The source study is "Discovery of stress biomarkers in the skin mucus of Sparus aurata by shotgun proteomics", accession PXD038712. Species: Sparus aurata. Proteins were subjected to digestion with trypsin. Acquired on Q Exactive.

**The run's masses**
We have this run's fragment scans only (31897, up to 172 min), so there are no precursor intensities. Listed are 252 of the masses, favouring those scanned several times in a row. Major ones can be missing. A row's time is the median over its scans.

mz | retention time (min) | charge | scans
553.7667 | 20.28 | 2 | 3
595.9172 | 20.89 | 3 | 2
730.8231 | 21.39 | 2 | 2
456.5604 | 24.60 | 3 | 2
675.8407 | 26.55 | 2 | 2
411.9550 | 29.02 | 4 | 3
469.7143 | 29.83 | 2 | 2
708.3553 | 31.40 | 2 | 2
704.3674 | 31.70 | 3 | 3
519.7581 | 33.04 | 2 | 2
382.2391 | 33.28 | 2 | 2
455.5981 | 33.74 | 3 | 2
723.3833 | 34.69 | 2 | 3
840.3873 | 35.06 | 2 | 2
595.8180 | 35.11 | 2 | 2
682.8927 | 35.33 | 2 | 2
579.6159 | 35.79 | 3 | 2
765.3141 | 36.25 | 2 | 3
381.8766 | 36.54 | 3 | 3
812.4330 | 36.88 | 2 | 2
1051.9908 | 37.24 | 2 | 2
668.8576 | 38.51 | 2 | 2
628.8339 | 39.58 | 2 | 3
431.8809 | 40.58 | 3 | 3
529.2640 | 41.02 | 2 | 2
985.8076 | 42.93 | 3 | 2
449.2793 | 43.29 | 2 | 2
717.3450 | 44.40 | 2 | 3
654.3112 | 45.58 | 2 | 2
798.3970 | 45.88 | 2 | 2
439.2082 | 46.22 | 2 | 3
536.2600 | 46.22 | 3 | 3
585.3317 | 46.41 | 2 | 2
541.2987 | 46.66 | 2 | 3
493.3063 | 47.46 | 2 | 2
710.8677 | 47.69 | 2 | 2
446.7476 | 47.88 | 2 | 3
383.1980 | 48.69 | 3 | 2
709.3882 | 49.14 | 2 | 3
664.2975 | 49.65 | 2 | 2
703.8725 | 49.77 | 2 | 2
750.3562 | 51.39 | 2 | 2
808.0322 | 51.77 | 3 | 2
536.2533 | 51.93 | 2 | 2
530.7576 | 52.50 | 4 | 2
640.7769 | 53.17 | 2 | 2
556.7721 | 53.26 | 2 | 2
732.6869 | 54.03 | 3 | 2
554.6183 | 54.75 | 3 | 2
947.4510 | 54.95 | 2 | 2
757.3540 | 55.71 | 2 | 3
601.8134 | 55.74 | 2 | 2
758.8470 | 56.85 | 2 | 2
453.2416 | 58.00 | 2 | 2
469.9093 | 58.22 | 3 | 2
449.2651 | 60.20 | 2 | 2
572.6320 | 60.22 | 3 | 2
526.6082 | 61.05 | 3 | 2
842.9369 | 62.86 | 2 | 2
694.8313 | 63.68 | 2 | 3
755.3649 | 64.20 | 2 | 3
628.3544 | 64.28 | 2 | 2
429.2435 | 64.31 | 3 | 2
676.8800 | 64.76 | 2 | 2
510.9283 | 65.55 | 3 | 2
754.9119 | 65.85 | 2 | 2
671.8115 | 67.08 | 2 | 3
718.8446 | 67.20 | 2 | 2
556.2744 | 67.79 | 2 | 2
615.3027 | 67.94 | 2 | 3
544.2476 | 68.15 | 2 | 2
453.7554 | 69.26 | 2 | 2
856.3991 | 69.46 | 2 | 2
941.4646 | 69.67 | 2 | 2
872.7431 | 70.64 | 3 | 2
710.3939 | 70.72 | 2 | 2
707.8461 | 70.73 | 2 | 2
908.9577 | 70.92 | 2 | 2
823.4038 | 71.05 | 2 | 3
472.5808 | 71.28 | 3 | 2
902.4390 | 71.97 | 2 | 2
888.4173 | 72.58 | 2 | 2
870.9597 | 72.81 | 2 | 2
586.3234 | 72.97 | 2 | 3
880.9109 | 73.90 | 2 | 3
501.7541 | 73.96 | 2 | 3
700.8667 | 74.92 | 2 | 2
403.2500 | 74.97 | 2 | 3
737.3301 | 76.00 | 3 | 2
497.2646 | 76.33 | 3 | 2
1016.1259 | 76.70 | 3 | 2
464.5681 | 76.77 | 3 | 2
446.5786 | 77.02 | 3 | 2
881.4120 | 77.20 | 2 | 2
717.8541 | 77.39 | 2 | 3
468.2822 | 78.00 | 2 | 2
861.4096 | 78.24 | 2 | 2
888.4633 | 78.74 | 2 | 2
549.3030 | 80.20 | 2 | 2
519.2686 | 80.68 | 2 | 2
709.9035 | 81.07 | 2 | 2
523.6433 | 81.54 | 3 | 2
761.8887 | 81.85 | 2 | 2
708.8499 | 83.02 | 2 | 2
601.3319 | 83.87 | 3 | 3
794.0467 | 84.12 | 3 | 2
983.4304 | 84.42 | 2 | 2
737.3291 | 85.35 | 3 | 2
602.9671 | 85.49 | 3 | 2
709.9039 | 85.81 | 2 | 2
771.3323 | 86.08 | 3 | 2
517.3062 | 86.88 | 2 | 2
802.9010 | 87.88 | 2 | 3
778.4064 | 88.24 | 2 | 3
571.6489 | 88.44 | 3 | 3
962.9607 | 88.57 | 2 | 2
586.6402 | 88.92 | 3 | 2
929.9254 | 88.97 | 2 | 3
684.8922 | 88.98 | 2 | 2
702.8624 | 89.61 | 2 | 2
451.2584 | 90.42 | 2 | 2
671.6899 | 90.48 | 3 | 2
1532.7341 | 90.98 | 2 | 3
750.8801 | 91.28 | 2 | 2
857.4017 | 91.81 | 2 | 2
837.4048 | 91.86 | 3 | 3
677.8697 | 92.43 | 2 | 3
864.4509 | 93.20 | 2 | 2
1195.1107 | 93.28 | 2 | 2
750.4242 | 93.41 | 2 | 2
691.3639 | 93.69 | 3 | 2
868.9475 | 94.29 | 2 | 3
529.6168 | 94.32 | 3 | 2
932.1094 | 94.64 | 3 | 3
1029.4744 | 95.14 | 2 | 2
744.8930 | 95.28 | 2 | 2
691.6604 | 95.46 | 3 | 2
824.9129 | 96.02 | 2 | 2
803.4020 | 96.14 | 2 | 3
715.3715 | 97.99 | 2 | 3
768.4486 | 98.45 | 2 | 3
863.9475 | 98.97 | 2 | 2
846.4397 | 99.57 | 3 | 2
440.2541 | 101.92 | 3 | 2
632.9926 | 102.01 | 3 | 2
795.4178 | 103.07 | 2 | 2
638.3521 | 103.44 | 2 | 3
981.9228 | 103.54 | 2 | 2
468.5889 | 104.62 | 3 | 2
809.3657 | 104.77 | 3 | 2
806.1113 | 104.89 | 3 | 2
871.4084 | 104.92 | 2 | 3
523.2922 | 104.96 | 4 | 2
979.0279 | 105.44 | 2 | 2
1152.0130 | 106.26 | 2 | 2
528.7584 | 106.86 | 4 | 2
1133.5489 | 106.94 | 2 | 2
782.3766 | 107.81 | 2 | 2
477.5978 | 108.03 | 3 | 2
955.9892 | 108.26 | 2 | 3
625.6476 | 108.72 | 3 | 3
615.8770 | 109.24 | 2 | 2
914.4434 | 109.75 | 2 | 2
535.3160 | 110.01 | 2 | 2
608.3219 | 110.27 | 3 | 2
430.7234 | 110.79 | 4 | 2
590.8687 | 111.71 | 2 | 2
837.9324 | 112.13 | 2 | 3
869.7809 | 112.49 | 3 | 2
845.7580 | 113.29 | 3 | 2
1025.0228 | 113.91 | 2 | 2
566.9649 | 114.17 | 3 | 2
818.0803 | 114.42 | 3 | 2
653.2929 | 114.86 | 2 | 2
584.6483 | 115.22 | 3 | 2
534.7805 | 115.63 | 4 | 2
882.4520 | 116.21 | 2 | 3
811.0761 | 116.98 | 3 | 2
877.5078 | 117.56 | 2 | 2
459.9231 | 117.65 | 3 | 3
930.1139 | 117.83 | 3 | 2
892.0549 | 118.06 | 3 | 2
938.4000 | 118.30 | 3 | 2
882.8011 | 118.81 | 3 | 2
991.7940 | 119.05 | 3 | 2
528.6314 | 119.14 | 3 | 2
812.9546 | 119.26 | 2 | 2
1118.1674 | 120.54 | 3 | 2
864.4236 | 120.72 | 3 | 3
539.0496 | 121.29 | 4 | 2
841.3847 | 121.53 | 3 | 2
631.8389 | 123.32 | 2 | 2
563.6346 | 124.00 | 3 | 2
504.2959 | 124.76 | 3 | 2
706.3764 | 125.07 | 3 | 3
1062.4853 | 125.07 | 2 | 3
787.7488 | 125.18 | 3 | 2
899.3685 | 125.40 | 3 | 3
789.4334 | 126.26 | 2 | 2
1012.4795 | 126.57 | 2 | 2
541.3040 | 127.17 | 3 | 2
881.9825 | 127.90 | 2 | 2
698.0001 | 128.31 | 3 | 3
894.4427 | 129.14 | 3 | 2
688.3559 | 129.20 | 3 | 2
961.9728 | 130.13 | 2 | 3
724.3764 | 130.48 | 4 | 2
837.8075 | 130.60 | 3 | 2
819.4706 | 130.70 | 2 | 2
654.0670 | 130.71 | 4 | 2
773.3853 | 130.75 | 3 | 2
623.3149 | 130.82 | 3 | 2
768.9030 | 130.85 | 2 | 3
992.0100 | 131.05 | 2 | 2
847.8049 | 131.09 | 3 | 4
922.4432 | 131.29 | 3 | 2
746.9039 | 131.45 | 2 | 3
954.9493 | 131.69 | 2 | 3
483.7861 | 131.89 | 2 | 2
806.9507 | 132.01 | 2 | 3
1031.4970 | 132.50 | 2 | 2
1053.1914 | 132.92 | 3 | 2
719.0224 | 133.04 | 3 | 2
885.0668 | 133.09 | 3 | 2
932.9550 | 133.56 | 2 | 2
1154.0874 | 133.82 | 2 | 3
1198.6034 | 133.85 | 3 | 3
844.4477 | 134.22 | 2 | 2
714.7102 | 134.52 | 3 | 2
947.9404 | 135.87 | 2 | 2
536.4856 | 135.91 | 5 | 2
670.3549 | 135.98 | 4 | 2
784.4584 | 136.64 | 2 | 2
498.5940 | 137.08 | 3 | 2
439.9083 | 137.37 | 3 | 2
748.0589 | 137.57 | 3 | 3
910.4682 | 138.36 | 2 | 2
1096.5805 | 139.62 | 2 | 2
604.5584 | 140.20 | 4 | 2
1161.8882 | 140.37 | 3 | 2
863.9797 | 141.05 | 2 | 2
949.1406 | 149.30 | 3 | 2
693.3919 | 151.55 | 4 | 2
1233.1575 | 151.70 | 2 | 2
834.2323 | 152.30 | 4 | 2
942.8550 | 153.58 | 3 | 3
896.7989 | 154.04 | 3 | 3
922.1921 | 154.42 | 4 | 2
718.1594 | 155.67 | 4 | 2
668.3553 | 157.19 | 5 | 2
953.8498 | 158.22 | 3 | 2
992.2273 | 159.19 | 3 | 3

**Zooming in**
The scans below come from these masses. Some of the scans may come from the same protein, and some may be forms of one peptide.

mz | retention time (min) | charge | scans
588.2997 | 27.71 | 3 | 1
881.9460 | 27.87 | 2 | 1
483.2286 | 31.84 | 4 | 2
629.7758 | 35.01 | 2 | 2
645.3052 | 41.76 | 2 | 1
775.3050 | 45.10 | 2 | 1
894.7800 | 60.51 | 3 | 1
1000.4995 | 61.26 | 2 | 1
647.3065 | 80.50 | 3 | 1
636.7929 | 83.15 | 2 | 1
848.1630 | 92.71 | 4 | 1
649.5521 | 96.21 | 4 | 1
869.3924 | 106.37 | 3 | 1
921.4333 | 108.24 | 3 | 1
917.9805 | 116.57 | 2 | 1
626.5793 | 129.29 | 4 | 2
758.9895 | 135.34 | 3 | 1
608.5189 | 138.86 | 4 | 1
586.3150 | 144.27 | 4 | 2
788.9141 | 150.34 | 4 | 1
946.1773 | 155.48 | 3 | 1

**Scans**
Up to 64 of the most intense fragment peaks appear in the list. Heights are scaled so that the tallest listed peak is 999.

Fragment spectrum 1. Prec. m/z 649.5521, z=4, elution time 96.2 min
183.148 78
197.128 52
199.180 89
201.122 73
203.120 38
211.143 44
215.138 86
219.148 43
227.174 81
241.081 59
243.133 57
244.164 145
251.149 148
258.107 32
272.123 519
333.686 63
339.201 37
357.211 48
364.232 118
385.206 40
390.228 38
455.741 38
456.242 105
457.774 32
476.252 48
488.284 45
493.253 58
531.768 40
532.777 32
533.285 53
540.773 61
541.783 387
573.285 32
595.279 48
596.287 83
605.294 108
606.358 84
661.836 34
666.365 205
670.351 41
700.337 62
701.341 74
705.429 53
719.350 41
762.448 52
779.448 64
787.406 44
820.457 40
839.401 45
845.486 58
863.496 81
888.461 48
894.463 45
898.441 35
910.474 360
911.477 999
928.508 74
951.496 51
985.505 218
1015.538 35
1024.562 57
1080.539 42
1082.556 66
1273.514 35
Peak assignments: a2 at 199.180, b2 at 227.174, y5++ at 333.686, y6++ at 390.228, y8++ at 476.252, y9-H2O++ at 531.768, y9++ at 540.773, y10-H2O++ at 596.287, y10++ at 605.294, y11++ at 661.836, y5 at 666.365, b5 at 670.351, y12++ at 719.350, y6 at 779.448, y8 at 951.496, y9 at 1080.539, b10 at 1273.514
Potential peptides:
#1 LLEQWEEDDDIEEGDLPEHKR (confidence 99%)
Likely also present: LHIIEVGTPPTGNQPFPK [z=3] - y2 at 244.164, b2 at 251.149, b3 at 364.232, y4 at 488.284, b5 at 606.358, b6 at 705.429, b7 at 762.448, y7 at 787.406, b8 at 863.496, y9 at 985.505, y10 at 1082.556

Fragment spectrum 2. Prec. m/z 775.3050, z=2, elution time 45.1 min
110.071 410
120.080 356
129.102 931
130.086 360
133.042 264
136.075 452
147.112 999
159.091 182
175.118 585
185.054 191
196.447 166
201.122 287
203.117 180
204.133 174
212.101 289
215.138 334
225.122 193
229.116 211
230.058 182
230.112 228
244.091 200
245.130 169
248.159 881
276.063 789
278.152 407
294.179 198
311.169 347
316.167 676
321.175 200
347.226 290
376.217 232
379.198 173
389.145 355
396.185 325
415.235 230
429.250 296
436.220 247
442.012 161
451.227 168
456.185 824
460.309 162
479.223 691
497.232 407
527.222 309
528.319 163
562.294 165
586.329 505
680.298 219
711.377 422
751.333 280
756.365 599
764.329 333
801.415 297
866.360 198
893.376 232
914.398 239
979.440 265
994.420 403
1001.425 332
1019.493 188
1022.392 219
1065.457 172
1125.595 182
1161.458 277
Peak assignments: y1-H2O at 129.102, y1-NH3 at 130.086, a1 at 133.042, immonium Y at 136.075, y1 at 147.112, b2 at 276.063, y3 at 321.175, b3 at 389.145, y6 at 680.298, y7 at 751.333, y8 at 914.398, y9 at 1001.425, y10 at 1161.458
Potential peptides:
#1 C[+57.0215]DLC[+57.0215]SYAC[+57.0215]AQSSK (confidence 99%)

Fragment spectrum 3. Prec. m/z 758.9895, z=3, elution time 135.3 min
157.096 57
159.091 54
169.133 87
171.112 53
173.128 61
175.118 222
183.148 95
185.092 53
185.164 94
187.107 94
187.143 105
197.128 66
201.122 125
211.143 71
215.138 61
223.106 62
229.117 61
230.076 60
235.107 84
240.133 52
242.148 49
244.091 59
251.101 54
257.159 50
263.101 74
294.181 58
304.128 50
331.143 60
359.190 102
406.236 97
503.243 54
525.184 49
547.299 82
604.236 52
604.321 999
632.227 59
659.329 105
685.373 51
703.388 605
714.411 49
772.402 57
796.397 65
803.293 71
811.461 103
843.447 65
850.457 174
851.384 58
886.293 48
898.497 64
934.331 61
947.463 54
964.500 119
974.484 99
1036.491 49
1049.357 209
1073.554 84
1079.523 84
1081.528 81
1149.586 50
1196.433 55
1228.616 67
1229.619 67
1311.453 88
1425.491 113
Peak assignments: internal VG at 157.096, y1 at 175.118, a2 at 223.106, internal DN at 230.076, internal DF-CO at 235.107, b2 at 251.101, y2-NH3 at 257.159, internal DF at 263.101, internal GC[+57.0215]L at 331.143, b9++ at 525.184, y4 at 547.299, a5 at 604.236, y5 at 604.321, b5 at 632.227, y6 at 703.388, b7 at 803.293, y7 at 850.457, b8 at 934.331, y8-NH3 at 947.463, y8 at 964.500, b9 at 1049.357, y9 at 1079.523, b10 at 1196.433, b11 at 1311.453, b12 at 1425.491
Potential peptides:
#1 YSDEHGNMDFDNFVGC[+57.0215]LVR (confidence 99%)

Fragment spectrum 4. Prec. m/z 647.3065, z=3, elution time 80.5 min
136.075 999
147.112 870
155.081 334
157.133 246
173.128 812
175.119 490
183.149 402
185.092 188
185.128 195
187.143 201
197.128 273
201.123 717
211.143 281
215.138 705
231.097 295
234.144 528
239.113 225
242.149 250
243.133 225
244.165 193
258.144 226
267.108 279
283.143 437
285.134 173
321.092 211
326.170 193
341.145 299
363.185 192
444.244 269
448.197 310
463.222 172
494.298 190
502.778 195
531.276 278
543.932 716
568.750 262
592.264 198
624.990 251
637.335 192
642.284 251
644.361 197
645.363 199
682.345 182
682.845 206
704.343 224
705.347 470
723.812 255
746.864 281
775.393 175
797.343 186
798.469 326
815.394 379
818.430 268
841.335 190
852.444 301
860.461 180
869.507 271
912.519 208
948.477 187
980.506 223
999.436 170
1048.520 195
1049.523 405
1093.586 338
Peak assignments: immonium Y at 136.075, y1 at 147.112, y2 at 234.144, a2 at 283.143, b3 at 448.197, y4 at 494.298, y9++ at 502.778, y14+++ at 543.932, y12++ at 682.345, y12++ isotope at 682.845, b12++ at 723.812, y13++ at 746.864, b13++ at 797.343, y14++ at 815.394
Potential peptides:
#1 YFHETEEARPADFLSK (confidence 90%)

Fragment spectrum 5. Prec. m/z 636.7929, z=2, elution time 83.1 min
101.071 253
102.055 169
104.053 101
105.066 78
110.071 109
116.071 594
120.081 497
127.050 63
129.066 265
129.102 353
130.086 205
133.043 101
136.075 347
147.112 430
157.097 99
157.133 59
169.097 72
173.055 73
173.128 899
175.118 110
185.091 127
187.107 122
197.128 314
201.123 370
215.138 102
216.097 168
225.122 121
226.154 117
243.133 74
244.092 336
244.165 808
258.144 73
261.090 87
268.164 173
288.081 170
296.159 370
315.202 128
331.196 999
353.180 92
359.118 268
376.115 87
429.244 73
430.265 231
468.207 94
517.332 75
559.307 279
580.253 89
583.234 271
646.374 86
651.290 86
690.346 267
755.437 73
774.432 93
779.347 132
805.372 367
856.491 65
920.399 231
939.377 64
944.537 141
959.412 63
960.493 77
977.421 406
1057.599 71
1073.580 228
Peak assignments: immonium Q at 101.071, immonium E at 102.055, immonium M at 104.053, internal AG at 129.066, y1-H2O at 129.102, y1-NH3 at 130.086, y1 at 147.112, internal SP-CO at 157.097, internal VS-H2O at 169.097, internal GD at 173.055, internal SP at 185.091, internal VS at 187.107, a2 at 197.128, b2 at 225.122, y2-H2O at 226.154, internal AGD at 244.092, y2 at 244.165, internal ME at 261.090, a3 at 268.164, internal GDD at 288.081, b3 at 296.159, y3 at 331.196, b4 at 353.180, internal AGDD at 359.118, internal DME at 376.115, y4 at 430.265, b5 at 468.207, y5 at 559.307, b6 at 583.234, y6 at 690.346, y7 at 805.372, y8 at 920.399, y9-H2O at 959.412, y9 at 977.421
Potential peptides:
#1 [-17.0265]-QLAGDDMEVSPK (confidence 99%)

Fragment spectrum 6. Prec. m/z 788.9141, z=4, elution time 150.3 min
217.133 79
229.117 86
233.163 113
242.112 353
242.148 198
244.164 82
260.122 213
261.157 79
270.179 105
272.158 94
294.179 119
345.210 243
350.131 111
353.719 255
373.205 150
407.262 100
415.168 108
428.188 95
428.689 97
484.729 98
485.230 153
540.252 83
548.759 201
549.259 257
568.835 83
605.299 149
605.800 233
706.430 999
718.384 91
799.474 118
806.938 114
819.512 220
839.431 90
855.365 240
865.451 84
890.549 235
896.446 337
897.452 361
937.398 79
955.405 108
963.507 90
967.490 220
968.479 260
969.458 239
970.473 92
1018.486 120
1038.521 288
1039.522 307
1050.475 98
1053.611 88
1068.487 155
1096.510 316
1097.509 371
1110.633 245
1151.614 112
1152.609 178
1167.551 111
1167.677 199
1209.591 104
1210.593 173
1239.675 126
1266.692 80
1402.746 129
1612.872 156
Peak assignments: no assignments
Potential peptides: not identified

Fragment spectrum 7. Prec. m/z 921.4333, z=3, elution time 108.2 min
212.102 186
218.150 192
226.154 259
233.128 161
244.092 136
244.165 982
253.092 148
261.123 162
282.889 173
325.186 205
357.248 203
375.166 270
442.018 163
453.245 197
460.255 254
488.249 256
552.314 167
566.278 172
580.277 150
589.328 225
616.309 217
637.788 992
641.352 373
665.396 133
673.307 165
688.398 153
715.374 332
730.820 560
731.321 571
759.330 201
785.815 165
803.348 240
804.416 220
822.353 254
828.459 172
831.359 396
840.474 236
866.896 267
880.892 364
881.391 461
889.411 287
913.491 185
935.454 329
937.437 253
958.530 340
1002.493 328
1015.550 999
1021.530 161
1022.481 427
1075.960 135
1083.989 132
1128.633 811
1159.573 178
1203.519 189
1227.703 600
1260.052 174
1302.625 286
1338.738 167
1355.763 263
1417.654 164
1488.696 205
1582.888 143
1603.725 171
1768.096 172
Peak assignments: y2-H2O at 226.154, internal DQ at 244.092, y2 at 244.165, internal HD at 253.092, y3 at 357.248, b9++ at 580.277, b10++ at 637.788, b5 at 641.352, b11++ at 673.307, b12++ at 730.820, b12++ isotope at 731.321, b13++ at 759.330, b6 at 804.416, b15-H2O++ at 822.353, b15++ at 831.359, b16++ at 880.892, b16++ isotope at 881.391, y7 at 889.411, b7 at 935.454, b17++ at 937.437, y8 at 1002.493, b8 at 1022.481, b21++ at 1203.519, b22++ at 1260.052, y12 at 1302.625, y13 at 1417.654, y14 at 1488.696, y15 at 1603.725
Potential peptides:
#1 RWQGIYMSHDADGSGVIC[+57.0215]DQELPK (confidence 90%)
Likely also present: YPNLQVIGGNVVTAAQAK [z=2] - y2 at 218.150, b2 at 261.123, b3 at 375.166, b4 at 488.249, y6 at 589.328, b5 at 616.309, y7 at 688.398, b6 at 715.374, b7 at 828.459, y10 at 958.530, y11 at 1015.550, y12 at 1128.633, y13 at 1227.703, y14 at 1355.763, y16 at 1582.888

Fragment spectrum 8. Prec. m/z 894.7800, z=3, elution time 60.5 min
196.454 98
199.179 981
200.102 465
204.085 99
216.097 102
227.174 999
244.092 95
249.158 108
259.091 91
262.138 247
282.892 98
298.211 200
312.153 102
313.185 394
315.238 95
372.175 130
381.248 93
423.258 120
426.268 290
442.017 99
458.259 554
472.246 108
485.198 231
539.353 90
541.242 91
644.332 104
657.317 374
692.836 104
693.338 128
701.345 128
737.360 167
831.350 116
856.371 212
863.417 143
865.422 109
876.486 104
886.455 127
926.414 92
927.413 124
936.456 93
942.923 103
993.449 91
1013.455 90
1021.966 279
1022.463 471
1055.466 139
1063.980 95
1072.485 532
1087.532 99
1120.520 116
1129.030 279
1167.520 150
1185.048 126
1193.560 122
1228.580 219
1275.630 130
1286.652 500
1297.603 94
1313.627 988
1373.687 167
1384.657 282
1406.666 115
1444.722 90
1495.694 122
Peak assignments: a2 at 199.179, internal AQ at 200.102, internal EN-CO at 216.097, b2 at 227.174, internal EN at 244.092, y2 at 262.138, b3 at 298.211, internal PVD at 312.153, internal LAQ at 313.185, b4 at 426.268, y4 at 458.259, internal PENSG at 485.198, b5 at 539.353, y12++ at 657.317, y13++ at 692.836, y13++ isotope at 693.338, y6 at 701.345, y8 at 886.455, y17++ at 942.923, y18++ at 993.449, y19-NH3++ at 1013.455, y19++ at 1021.966, y19++ isotope at 1022.463, y20-NH3++ at 1063.980, y20++ at 1072.485, y10 at 1087.532, y21-NH3++ at 1120.520, y21++ at 1129.030, y23++ at 1228.580, y12 at 1313.627, y13 at 1384.657, y14-NH3 at 1495.694
Potential peptides:
#1 ILAQLTGTENEQAPENSGKNEPVDK (confidence 99%)

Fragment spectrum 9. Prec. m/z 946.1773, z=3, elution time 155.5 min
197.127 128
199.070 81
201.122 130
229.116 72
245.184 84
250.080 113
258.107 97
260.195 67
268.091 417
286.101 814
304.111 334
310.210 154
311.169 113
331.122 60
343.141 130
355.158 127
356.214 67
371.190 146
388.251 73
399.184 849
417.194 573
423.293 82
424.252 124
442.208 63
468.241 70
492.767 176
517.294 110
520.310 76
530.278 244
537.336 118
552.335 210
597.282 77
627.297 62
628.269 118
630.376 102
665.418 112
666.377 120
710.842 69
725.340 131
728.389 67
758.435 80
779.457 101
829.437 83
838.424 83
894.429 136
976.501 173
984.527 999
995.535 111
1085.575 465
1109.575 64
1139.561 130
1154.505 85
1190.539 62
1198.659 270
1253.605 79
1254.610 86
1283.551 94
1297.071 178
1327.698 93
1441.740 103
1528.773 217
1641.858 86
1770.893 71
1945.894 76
Peak assignments: internal PV at 197.127, b2-H2O at 199.070, internal SL at 201.122, internal EQ at 258.107, y2 at 260.195, b3-H2O at 286.101, b3 at 304.111, internal PVL at 310.210, internal NPV at 311.169, internal SNE at 331.122, internal PEQ at 355.158, internal LLE at 356.214, internal EQL at 371.190, y3 at 388.251, b4-H2O at 399.184, b4 at 417.194, internal PVLL at 423.293, internal LNPV at 424.252, internal PEQL at 468.241, y8++ at 492.767, y4 at 517.294, b5 at 530.278, internal PVLLE at 552.335, internal PEQLE at 597.282, b6-NH3 at 627.297, y5 at 630.376, internal PVLLEI at 665.418, internal PEQLEQ at 725.340, y6 at 758.435, y8 at 984.527, y9 at 1085.575, y10 at 1198.659, y11 at 1327.698, y12 at 1441.740, y13 at 1528.773, y14 at 1641.858, y15 at 1770.893
Potential peptides:
#1 [+42.0106]-SSSLLNPVLLEISNELTPEQLEQIK (confidence 99%)

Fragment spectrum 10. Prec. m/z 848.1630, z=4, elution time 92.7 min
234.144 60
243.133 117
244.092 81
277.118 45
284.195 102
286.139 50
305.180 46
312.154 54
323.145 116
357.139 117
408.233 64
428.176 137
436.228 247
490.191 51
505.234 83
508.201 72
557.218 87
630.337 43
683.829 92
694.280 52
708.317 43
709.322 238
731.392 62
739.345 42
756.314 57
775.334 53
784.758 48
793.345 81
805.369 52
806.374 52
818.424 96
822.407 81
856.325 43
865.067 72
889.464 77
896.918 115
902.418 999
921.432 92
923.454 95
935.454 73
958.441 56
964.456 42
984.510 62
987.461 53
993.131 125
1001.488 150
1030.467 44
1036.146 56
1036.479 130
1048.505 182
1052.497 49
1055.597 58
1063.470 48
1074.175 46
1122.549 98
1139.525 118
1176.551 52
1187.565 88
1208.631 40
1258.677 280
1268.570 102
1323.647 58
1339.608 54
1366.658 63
Peak assignments: y2 at 234.144, b3 at 284.195, y3 at 305.180, internal NHA at 323.145, y9-H2O++ at 436.228, y13++ at 683.829, y7 at 731.392, y14-H2O++ at 739.345, y8 at 818.424, y9 at 889.464, y17++ at 896.918, y25+++ at 902.418, y26+++ at 921.432, y28+++ at 993.131, y29+++ at 1036.146, y29+++ isotope at 1036.479, b20-NH3++ at 1052.497, y11-H2O at 1122.549, y13 at 1366.658
Potential peptides:
#1 GLLESQGLSEHFNGKPAEEPENHASPLSEASK (confidence 90%)
Likely also present: GYDTAWVPPNC[+57.0215]GMVK [z=2] - b5 at 508.201, b6 at 694.280, y6 at 708.317, b7 at 793.345, y7 at 805.369, y9 at 1001.488, y10 at 1187.565

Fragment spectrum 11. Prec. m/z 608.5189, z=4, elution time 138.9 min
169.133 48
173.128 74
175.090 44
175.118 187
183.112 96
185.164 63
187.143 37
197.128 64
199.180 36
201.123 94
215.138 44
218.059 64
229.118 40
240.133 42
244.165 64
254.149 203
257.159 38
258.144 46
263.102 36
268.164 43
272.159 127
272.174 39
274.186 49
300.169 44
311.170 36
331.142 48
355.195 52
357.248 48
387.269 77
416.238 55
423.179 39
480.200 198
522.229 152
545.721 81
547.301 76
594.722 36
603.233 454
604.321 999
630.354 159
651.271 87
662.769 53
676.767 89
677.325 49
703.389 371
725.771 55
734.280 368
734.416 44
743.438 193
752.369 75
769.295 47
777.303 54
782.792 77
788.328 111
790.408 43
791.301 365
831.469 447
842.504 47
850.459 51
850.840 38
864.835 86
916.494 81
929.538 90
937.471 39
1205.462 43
Relative to scan 3, the neutral mass is about 156.10 Da heavier. Recurring here: that scan's y1, y4, y5, y6 and y7. Moved by the same mass, divided by the ion's charge: that scan's b5 to 788.328 (b6 here), b9 to 1205.462 (b10 here), b9++ to 603.233 (b10++ here).
Peak assignments: y1 at 175.118, internal GC[+57.0215] at 218.059, y2-NH3 at 257.159, internal DF at 263.102, y2 at 274.186, internal GC[+57.0215]L at 331.142, y3 at 387.269, b7++ at 423.179, b8++ at 480.200, b4 at 522.229, b9++ at 545.721, y4 at 547.301, b10-NH3++ at 594.722, b10++ at 603.233, y5 at 604.321, b5 at 651.271, b11++ at 676.767, y6 at 703.389, b12-NH3++ at 725.771, b12++ at 734.280, b13-NH3++ at 782.792, b6 at 788.328, b13++ at 791.301, y7 at 850.459, b14++ at 864.835, b10 at 1205.462
Potential peptides:
#1 RYSDEHGNMDFDNFVGC[+57.0215]LVR (confidence 99%)

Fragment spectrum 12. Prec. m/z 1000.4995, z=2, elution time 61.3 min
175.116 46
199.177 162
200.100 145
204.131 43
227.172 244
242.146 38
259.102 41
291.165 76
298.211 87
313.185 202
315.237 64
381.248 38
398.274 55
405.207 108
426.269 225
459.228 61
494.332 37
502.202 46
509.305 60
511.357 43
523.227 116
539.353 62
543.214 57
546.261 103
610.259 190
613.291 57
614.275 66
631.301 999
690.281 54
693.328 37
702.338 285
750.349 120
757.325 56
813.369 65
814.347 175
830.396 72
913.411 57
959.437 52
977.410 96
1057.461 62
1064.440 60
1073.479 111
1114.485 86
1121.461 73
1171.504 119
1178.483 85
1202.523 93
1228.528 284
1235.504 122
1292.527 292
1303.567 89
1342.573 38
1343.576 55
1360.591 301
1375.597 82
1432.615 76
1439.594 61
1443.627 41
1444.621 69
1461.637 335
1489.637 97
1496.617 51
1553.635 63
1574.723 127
Against scan 8, this peptide measures about 682.33 Da lighter. Shared peaks include that scan's b2, b3, b4 and b5. Shifted by that mass: scan 8's y10 to 405.207 (y4 here), y12 to 631.301 (y6 here), y13 to 702.338 (y7 here).
Peak assignments: a2 at 199.177, internal AQ at 200.100, y2 at 204.131, b2 at 227.172, internal QL at 242.146, internal NSG at 259.102, y3 at 291.165, b3 at 298.211, internal LAQ at 313.185, a4 at 398.274, y4 at 405.207, b4 at 426.269, a5 at 511.357, b5 at 539.353, y6-H2O at 613.291, y6-NH3 at 614.275, y6 at 631.301, y7 at 702.338, y8-NH3 at 813.369, y8 at 830.396, y9 at 959.437, y10 at 1073.479, y11 at 1202.523, y12 at 1303.567, y13-H2O at 1342.573, y13-H2O isotope at 1343.576, y13 at 1360.591, y14-H2O at 1443.627, y14-NH3 at 1444.621, y14 at 1461.637, y15 at 1574.723
Potential peptides:
#1 ILAQLTGTENEQAPENSGK (confidence 99%)

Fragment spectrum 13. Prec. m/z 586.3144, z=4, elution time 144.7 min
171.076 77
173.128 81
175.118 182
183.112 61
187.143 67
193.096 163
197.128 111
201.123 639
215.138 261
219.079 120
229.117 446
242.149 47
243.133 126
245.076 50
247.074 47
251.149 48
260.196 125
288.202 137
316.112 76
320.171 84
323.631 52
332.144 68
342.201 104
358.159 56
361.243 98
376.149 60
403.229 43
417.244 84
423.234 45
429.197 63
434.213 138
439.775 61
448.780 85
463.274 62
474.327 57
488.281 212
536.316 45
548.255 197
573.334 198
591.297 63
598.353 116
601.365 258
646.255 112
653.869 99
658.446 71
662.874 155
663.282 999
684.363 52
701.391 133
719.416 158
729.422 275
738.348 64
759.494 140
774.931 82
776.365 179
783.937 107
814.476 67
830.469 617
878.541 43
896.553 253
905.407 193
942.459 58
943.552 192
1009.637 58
Peak assignments: internal LT-CO at 187.143, internal LT-H2O at 197.128, internal DL-CO at 201.123, internal LT at 215.138, internal DL at 229.117, internal LE at 243.133, internal ED at 245.076, internal IH at 251.149, y2 at 260.196, internal EDA at 316.112, b2 at 320.171, b5-NH3++ at 323.631, b5++ at 332.144, internal DLE at 358.159, y3 at 361.243, internal AIHT at 423.234, internal LEDA at 429.197, b3 at 434.213, y8-H2O++ at 439.775, y8++ at 448.780, y4 at 474.327, b4 at 548.255, y11++ at 598.353, b5-NH3 at 646.255, y12-H2O++ at 653.869, y6 at 658.446, y12++ at 662.874, b5 at 663.282, y13++ at 719.416, y7 at 759.494, y14-H2O++ at 774.931, b6 at 776.365, y14++ at 783.937, y8-H2O at 878.541, y8 at 896.553, b7 at 905.407, y9 at 1009.637
Potential peptides:
#1 RYNNDLELEDAIHTAILTLK (confidence 99%)

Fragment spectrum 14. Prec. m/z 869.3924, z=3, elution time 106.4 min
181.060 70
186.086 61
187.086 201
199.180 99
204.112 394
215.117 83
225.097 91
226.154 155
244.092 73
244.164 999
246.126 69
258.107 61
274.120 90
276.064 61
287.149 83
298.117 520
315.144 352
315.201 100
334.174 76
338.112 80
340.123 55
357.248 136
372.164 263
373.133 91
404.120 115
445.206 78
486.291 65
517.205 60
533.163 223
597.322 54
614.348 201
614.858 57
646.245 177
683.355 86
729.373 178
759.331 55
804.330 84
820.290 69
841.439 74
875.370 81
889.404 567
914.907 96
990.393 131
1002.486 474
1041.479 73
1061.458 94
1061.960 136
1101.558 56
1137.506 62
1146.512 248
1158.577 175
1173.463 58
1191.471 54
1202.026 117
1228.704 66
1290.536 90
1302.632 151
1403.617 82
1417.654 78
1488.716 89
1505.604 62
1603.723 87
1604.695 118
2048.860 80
Relative to scan 7, the neutral mass is about 156.12 Da lighter. Recurring here: that scan's y2, y3, y7, y8, y12, y13 and y15.
Peak assignments: internal QG at 186.086, internal SH at 225.097, y2-H2O at 226.154, internal DQ at 244.092, y2 at 244.164, internal IC[+57.0215]-CO at 246.126, internal QE at 258.107, internal IC[+57.0215] at 274.120, internal C[+57.0215]D at 276.064, a2 at 287.149, b2-NH3 at 298.117, b2 at 315.144, internal GIY at 334.174, internal SHD at 340.123, y3 at 357.248, b3 at 372.164, internal DQE at 373.133, internal C[+57.0215]DQ at 404.120, y7++ at 445.206, y4 at 486.291, internal IC[+57.0215]DQ at 517.205, internal C[+57.0215]DQE at 533.163, y5-NH3 at 597.322, y5 at 614.348, y6 at 729.373, y7 at 889.404, y8 at 1002.486, y19++ at 1061.458, y19++ isotope at 1061.960, y9 at 1101.558, y21-H2O++ at 1137.506, y21++ at 1146.512, y10 at 1158.577, y22-NH3++ at 1202.026, y12 at 1302.632, y13 at 1417.654, b14 at 1505.604, y15 at 1603.723
Potential peptides:
#1 WQGIYMSHDADGSGVIC[+57.0215]DQELPK (confidence 99%)

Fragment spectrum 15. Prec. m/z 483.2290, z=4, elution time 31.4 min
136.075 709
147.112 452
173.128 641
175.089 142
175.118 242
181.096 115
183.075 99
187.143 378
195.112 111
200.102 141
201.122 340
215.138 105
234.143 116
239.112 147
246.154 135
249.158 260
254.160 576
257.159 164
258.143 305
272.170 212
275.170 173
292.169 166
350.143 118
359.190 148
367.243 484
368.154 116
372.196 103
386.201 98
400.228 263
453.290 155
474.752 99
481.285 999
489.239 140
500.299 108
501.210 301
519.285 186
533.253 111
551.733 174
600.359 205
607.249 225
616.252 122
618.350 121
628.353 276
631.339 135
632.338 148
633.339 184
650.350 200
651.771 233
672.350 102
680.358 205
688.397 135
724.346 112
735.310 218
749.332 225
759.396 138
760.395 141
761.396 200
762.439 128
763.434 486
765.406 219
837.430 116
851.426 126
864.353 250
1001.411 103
Peak assignments: y1 at 147.112, b3-H2O++ at 175.118, b2 at 254.160, y2-H2O at 257.159, y2-NH3 at 258.143, y2 at 275.170, internal ETH-H2O at 350.143, b3 at 367.243, internal ETH at 368.154, y3-H2O at 386.201, a4 at 453.290, b4 at 481.285, y8++ at 501.210, y4 at 533.253, y9++ at 551.733, a5 at 600.359, y10-H2O++ at 607.249, y10++ at 616.252, b5 at 628.353, y11++ at 651.771, y6 at 735.310, y7 at 864.353, y8 at 1001.411
Potential peptides:
#1 RPLNFAETHESDEEQK (confidence 99%)

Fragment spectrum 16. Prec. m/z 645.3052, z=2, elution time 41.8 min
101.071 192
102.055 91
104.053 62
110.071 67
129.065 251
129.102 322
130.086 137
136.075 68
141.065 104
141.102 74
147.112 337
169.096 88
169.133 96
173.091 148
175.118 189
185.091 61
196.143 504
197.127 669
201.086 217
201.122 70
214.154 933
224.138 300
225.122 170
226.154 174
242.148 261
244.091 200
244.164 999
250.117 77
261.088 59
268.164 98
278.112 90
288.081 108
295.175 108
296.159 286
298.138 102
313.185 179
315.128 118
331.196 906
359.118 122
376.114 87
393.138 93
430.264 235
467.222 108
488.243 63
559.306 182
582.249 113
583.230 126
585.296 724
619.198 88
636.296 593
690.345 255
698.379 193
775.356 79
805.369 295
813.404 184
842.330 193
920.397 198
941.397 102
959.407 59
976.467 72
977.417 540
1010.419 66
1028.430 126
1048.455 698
Compared with scan 5, the neutral mass is about 17.02 Da heavier. The peaks in common include scan 5's y2, y3, y4, y5, y6, y7, y8 and y9. Shifted by that mass: scan 5's b2 to 242.148, b3 to 313.185.
Peak assignments: a1 at 101.071, immonium E at 102.055, immonium M at 104.053, internal AG at 129.065, y1-H2O at 129.102, y1-NH3 at 130.086, y1 at 147.112, internal SP at 185.091, a2 at 214.154, b2-H2O at 224.138, b2-NH3 at 225.122, y2-H2O at 226.154, b2 at 242.148, internal AGD at 244.091, y2 at 244.164, internal ME at 261.088, internal GDD at 288.081, b3-H2O at 295.175, b3-NH3 at 296.159, b3 at 313.185, y3 at 331.196, internal AGDD at 359.118, internal DME at 376.114, y4 at 430.264, b5-H2O at 467.222, y5 at 559.306, b6-H2O at 582.249, b6-NH3 at 583.230, prec-H2O++ at 636.296, y6 at 690.345, y7 at 805.369, b8-H2O at 842.330, y8 at 920.397, b9-H2O at 941.397, b9 at 959.407, y9 at 977.417, b10-H2O at 1028.430, y10 at 1048.455
Potential peptides:
#1 QLAGDDMEVSPK (confidence 99%)
Likely also present: AENYDIPPTDR [z=2] - y1 at 175.118, b2 at 201.086, b3 at 315.128, y4 at 488.243, y5 at 585.296, y6 at 698.379, y7 at 813.404, y8 at 976.467

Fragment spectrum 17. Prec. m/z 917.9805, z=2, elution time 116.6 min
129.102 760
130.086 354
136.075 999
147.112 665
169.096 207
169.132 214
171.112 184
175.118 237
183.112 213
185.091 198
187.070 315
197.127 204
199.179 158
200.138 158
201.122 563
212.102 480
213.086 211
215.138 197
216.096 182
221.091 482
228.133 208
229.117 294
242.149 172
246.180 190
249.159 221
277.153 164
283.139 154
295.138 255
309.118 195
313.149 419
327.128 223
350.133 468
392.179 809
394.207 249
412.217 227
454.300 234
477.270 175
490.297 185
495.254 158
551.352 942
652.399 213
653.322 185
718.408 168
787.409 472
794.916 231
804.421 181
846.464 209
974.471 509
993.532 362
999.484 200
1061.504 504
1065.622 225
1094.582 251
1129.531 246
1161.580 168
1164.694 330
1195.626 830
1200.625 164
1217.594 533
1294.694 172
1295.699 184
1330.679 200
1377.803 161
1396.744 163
Peak assignments: y1 at 175.118, a2 at 201.122, b2 at 229.117, y4 at 490.297, y6 at 718.408, y14-H2O++ at 794.916, y7 at 846.464, y8 at 993.532, y9 at 1094.582, y10 at 1195.626, y11 at 1294.694, y11 isotope at 1295.699
Potential peptides:
#1 EVPNTVTTFQLDITTR (confidence 99%)

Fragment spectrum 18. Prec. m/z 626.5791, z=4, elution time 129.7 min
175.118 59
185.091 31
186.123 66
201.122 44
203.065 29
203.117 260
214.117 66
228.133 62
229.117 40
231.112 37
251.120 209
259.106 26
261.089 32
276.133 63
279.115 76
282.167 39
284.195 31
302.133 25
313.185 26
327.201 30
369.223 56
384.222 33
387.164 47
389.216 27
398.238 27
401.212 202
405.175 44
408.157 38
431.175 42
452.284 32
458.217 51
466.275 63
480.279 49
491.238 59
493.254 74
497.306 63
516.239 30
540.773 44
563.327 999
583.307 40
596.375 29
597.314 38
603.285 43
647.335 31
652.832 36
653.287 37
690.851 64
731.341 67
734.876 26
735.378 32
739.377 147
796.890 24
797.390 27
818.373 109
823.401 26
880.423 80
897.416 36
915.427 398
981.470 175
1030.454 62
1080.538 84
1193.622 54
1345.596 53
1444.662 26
Peak assignments: y1 at 175.118, y5++ at 282.167, b3 at 284.195, internal VSD at 302.133, internal NVV at 313.185, internal INV at 327.201, y3 at 369.223, internal PPPP at 389.216, b4 at 398.238, internal SDID at 431.175, y4 at 466.275, b5-NH3 at 480.279, y13+++ at 493.254, b5 at 497.306, y5 at 563.327, y10++ at 583.307, b6 at 596.375, y11++ at 647.335, y12++ at 690.851, y13++ at 739.377, y14++ at 796.890, y14++ isotope at 797.390
Potential peptides:
#1 GLINVVSDIDPSQFRPSDPPPPR (confidence 99%)

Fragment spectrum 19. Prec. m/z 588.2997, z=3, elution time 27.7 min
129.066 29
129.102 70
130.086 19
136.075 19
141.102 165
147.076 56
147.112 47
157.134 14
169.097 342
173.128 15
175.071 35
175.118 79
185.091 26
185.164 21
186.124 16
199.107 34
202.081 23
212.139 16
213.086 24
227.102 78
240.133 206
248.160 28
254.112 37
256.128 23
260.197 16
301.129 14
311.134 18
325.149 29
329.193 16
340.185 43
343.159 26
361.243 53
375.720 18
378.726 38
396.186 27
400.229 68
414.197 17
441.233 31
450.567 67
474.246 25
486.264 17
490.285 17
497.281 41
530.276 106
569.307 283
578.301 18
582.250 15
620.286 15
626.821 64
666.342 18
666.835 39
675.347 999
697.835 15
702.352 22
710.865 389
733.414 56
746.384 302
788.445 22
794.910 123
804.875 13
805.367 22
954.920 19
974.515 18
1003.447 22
Peak assignments: internal PA-CO at 141.102, a2 at 147.076, internal PA at 169.097, b2 at 175.071, y1 at 175.118, internal SP at 185.091, internal SN at 202.081, internal PD at 213.086, internal PAA at 240.133, b3-H2O at 254.112, internal SPA at 256.128, b4-H2O at 325.149, y3 at 329.193, b4 at 343.159, y7++ at 375.720, b5-H2O at 396.186, y4 at 400.229, b5 at 414.197, y5 at 497.281, y16+++ at 530.276, y11++ at 569.307, y12++ at 626.821, y13-H2O++ at 666.342, y13-NH3++ at 666.835, y13++ at 675.347, y14-NH3++ at 702.352, y14++ at 710.865, y7-NH3 at 733.414, y15++ at 746.384, y16++ at 794.910
Potential peptides:
#1 SSPAAPDSNSVPRPAPGR (confidence 99%)

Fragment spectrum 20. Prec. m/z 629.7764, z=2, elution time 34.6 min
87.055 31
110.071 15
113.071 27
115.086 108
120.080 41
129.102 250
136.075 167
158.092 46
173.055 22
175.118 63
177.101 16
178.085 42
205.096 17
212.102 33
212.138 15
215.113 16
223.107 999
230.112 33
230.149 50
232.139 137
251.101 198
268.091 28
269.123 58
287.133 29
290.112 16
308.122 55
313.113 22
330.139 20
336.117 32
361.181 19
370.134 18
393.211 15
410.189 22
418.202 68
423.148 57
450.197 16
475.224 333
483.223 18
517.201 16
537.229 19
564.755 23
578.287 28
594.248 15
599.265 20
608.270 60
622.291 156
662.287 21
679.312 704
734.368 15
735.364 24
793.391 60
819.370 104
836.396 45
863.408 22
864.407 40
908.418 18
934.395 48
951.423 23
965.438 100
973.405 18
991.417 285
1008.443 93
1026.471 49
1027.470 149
Peak assignments: immonium F at 120.080, immonium Y at 136.075, y1-NH3 at 158.092, internal GD at 173.055, y1 at 175.118, internal GF-CO at 177.101, internal GF at 205.096, y2-NH3 at 215.113, a2 at 223.107, y2 at 232.139, b2 at 251.101, b3-H2O at 290.112, b3 at 308.122, internal GDR[+0.9840] at 330.139, internal YGD at 336.117, y3 at 361.181, y8-NH3++ at 410.189, y4 at 418.202, b4 at 423.148, y5 at 475.224, y6 at 622.291, y7-NH3 at 662.287, y7 at 679.312, y8-NH3 at 819.370, y8 at 836.396, y9-NH3 at 934.395, y9 at 951.423, y10-NH3 at 991.417, y10 at 1008.443
Potential peptides:
#1 SYGDR[+0.9840]GFGGEGR (confidence 90%)

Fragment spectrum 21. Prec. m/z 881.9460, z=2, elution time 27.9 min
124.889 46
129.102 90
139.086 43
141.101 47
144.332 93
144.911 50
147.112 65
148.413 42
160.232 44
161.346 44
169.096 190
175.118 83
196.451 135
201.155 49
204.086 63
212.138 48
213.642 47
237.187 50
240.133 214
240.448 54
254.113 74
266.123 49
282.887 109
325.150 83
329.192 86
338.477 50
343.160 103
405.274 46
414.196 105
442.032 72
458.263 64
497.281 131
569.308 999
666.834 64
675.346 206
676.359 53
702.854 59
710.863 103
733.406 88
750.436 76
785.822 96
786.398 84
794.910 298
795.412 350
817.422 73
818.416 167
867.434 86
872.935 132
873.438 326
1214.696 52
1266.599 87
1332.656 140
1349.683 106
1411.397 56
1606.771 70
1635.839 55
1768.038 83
The same neutral mass as scan 19, at another charge and at about the same time. Shared peaks include scan 19's b5, y1, y3, y5, y11++, y13++, y14++ and y16++.
Peak assignments: internal PA-CO at 141.101, internal PA at 169.096, y1 at 175.118, internal PAA at 240.133, b3-H2O at 254.113, b4-H2O at 325.150, y3 at 329.192, b4 at 343.160, b5 at 414.196, y5 at 497.281, y11++ at 569.308, y13-NH3++ at 666.834, y13++ at 675.346, y14++ at 710.863, y7-NH3 at 733.406, y7 at 750.436, y16-NH3++ at 786.398, y16++ at 794.910, y16++ isotope at 795.412, prec-H2O++ at 872.935, b13 at 1266.599, y13-NH3 at 1332.656, y13 at 1349.683
Potential peptides:
#1 SSPAAPDSNSVPRPAPGR (confidence 90%)

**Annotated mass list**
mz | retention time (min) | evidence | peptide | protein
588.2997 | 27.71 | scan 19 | SSPAAPDSNSVPRPAPGR | PDLIM5
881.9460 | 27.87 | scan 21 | SSPAAPDSNSVPRPAPGR | PDLIM5
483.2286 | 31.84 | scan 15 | RPLNFAETHESDEEQK | Calpain small subunit 1-like (A0A671TVS1)
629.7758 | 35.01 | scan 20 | SYGDR[+0.9840]GFGGEGR | cirbpa
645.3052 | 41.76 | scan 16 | QLAGDDMEVSPK | Calpain small subunit 1-like (A0A671TVS1)
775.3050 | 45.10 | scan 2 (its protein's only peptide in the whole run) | C[+57.0215]DLC[+57.0215]SYAC[+57.0215]AQSSK | bcl11bb (rests on one peptide)
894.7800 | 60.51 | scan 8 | ILAQLTGTENEQAPENSGKNEPVDK | PDLIM5
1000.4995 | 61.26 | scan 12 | ILAQLTGTENEQAPENSGK | PDLIM5
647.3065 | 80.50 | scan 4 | YFHETEEARPADFLSK | NDUFA6
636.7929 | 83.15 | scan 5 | [-17.0265]-QLAGDDMEVSPK | Calpain small subunit 1-like (A0A671TVS1)
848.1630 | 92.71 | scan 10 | GLLESQGLSEHFNGKPAEEPENHASPLSEASK | PDLIM5
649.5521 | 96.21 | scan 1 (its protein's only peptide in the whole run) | LLEQWEEDDDIEEGDLPEHKR | MESD (rests on one peptide)
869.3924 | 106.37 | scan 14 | WQGIYMSHDADGSGVIC[+57.0215]DQELPK | Calpain small subunit 1-like (A0A671TVS1)
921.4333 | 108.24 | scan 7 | RWQGIYMSHDADGSGVIC[+57.0215]DQELPK | Calpain small subunit 1-like (A0A671TVS1)
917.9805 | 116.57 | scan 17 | EVPNTVTTFQLDITTR | NDUFA6
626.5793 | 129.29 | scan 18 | GLINVVSDIDPSQFRPSDPPPPR | Calpain small subunit 1-like (A0A671TVS1)
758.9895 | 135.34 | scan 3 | YSDEHGNMDFDNFVGC[+57.0215]LVR | Calpain small subunit 1-like (A0A671TVS1)
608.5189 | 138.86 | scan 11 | RYSDEHGNMDFDNFVGC[+57.0215]LVR | Calpain small subunit 1-like (A0A671TVS1)
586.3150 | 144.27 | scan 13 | RYNNDLELEDAIHTAILTLK | PSMA2
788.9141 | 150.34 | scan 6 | unlabelled | -
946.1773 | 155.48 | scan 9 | [+42.0106]-SSSLLNPVLLEISNELTPEQLEQIK | fadd

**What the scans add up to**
- Scans 3, 5, 7, 11, 14, 15, 16 and 18: 7 peptides of Calpain small subunit 1-like (LOC115569860, A0A671TVS1). These scans cover residues 214-252, 259-270, 325-348 and 368-387 of its 420 residues.
- Scans 4 and 17: 2 peptides of NADH dehydrogenase [ubiquinone] 1 alpha subcomplex subunit 6 (NDUFA6, A0A0F6MWZ3). These scans cover residues 42-57 and 106-121 of its 128 residues.
- Scans 8, 10, 12, 19 and 21: 4 peptides of PDZ and LIM domain 5b (PDLIM5, A0A671XU18). These scans cover residues 179-196, 254-285 and 309-333 of its 628 residues.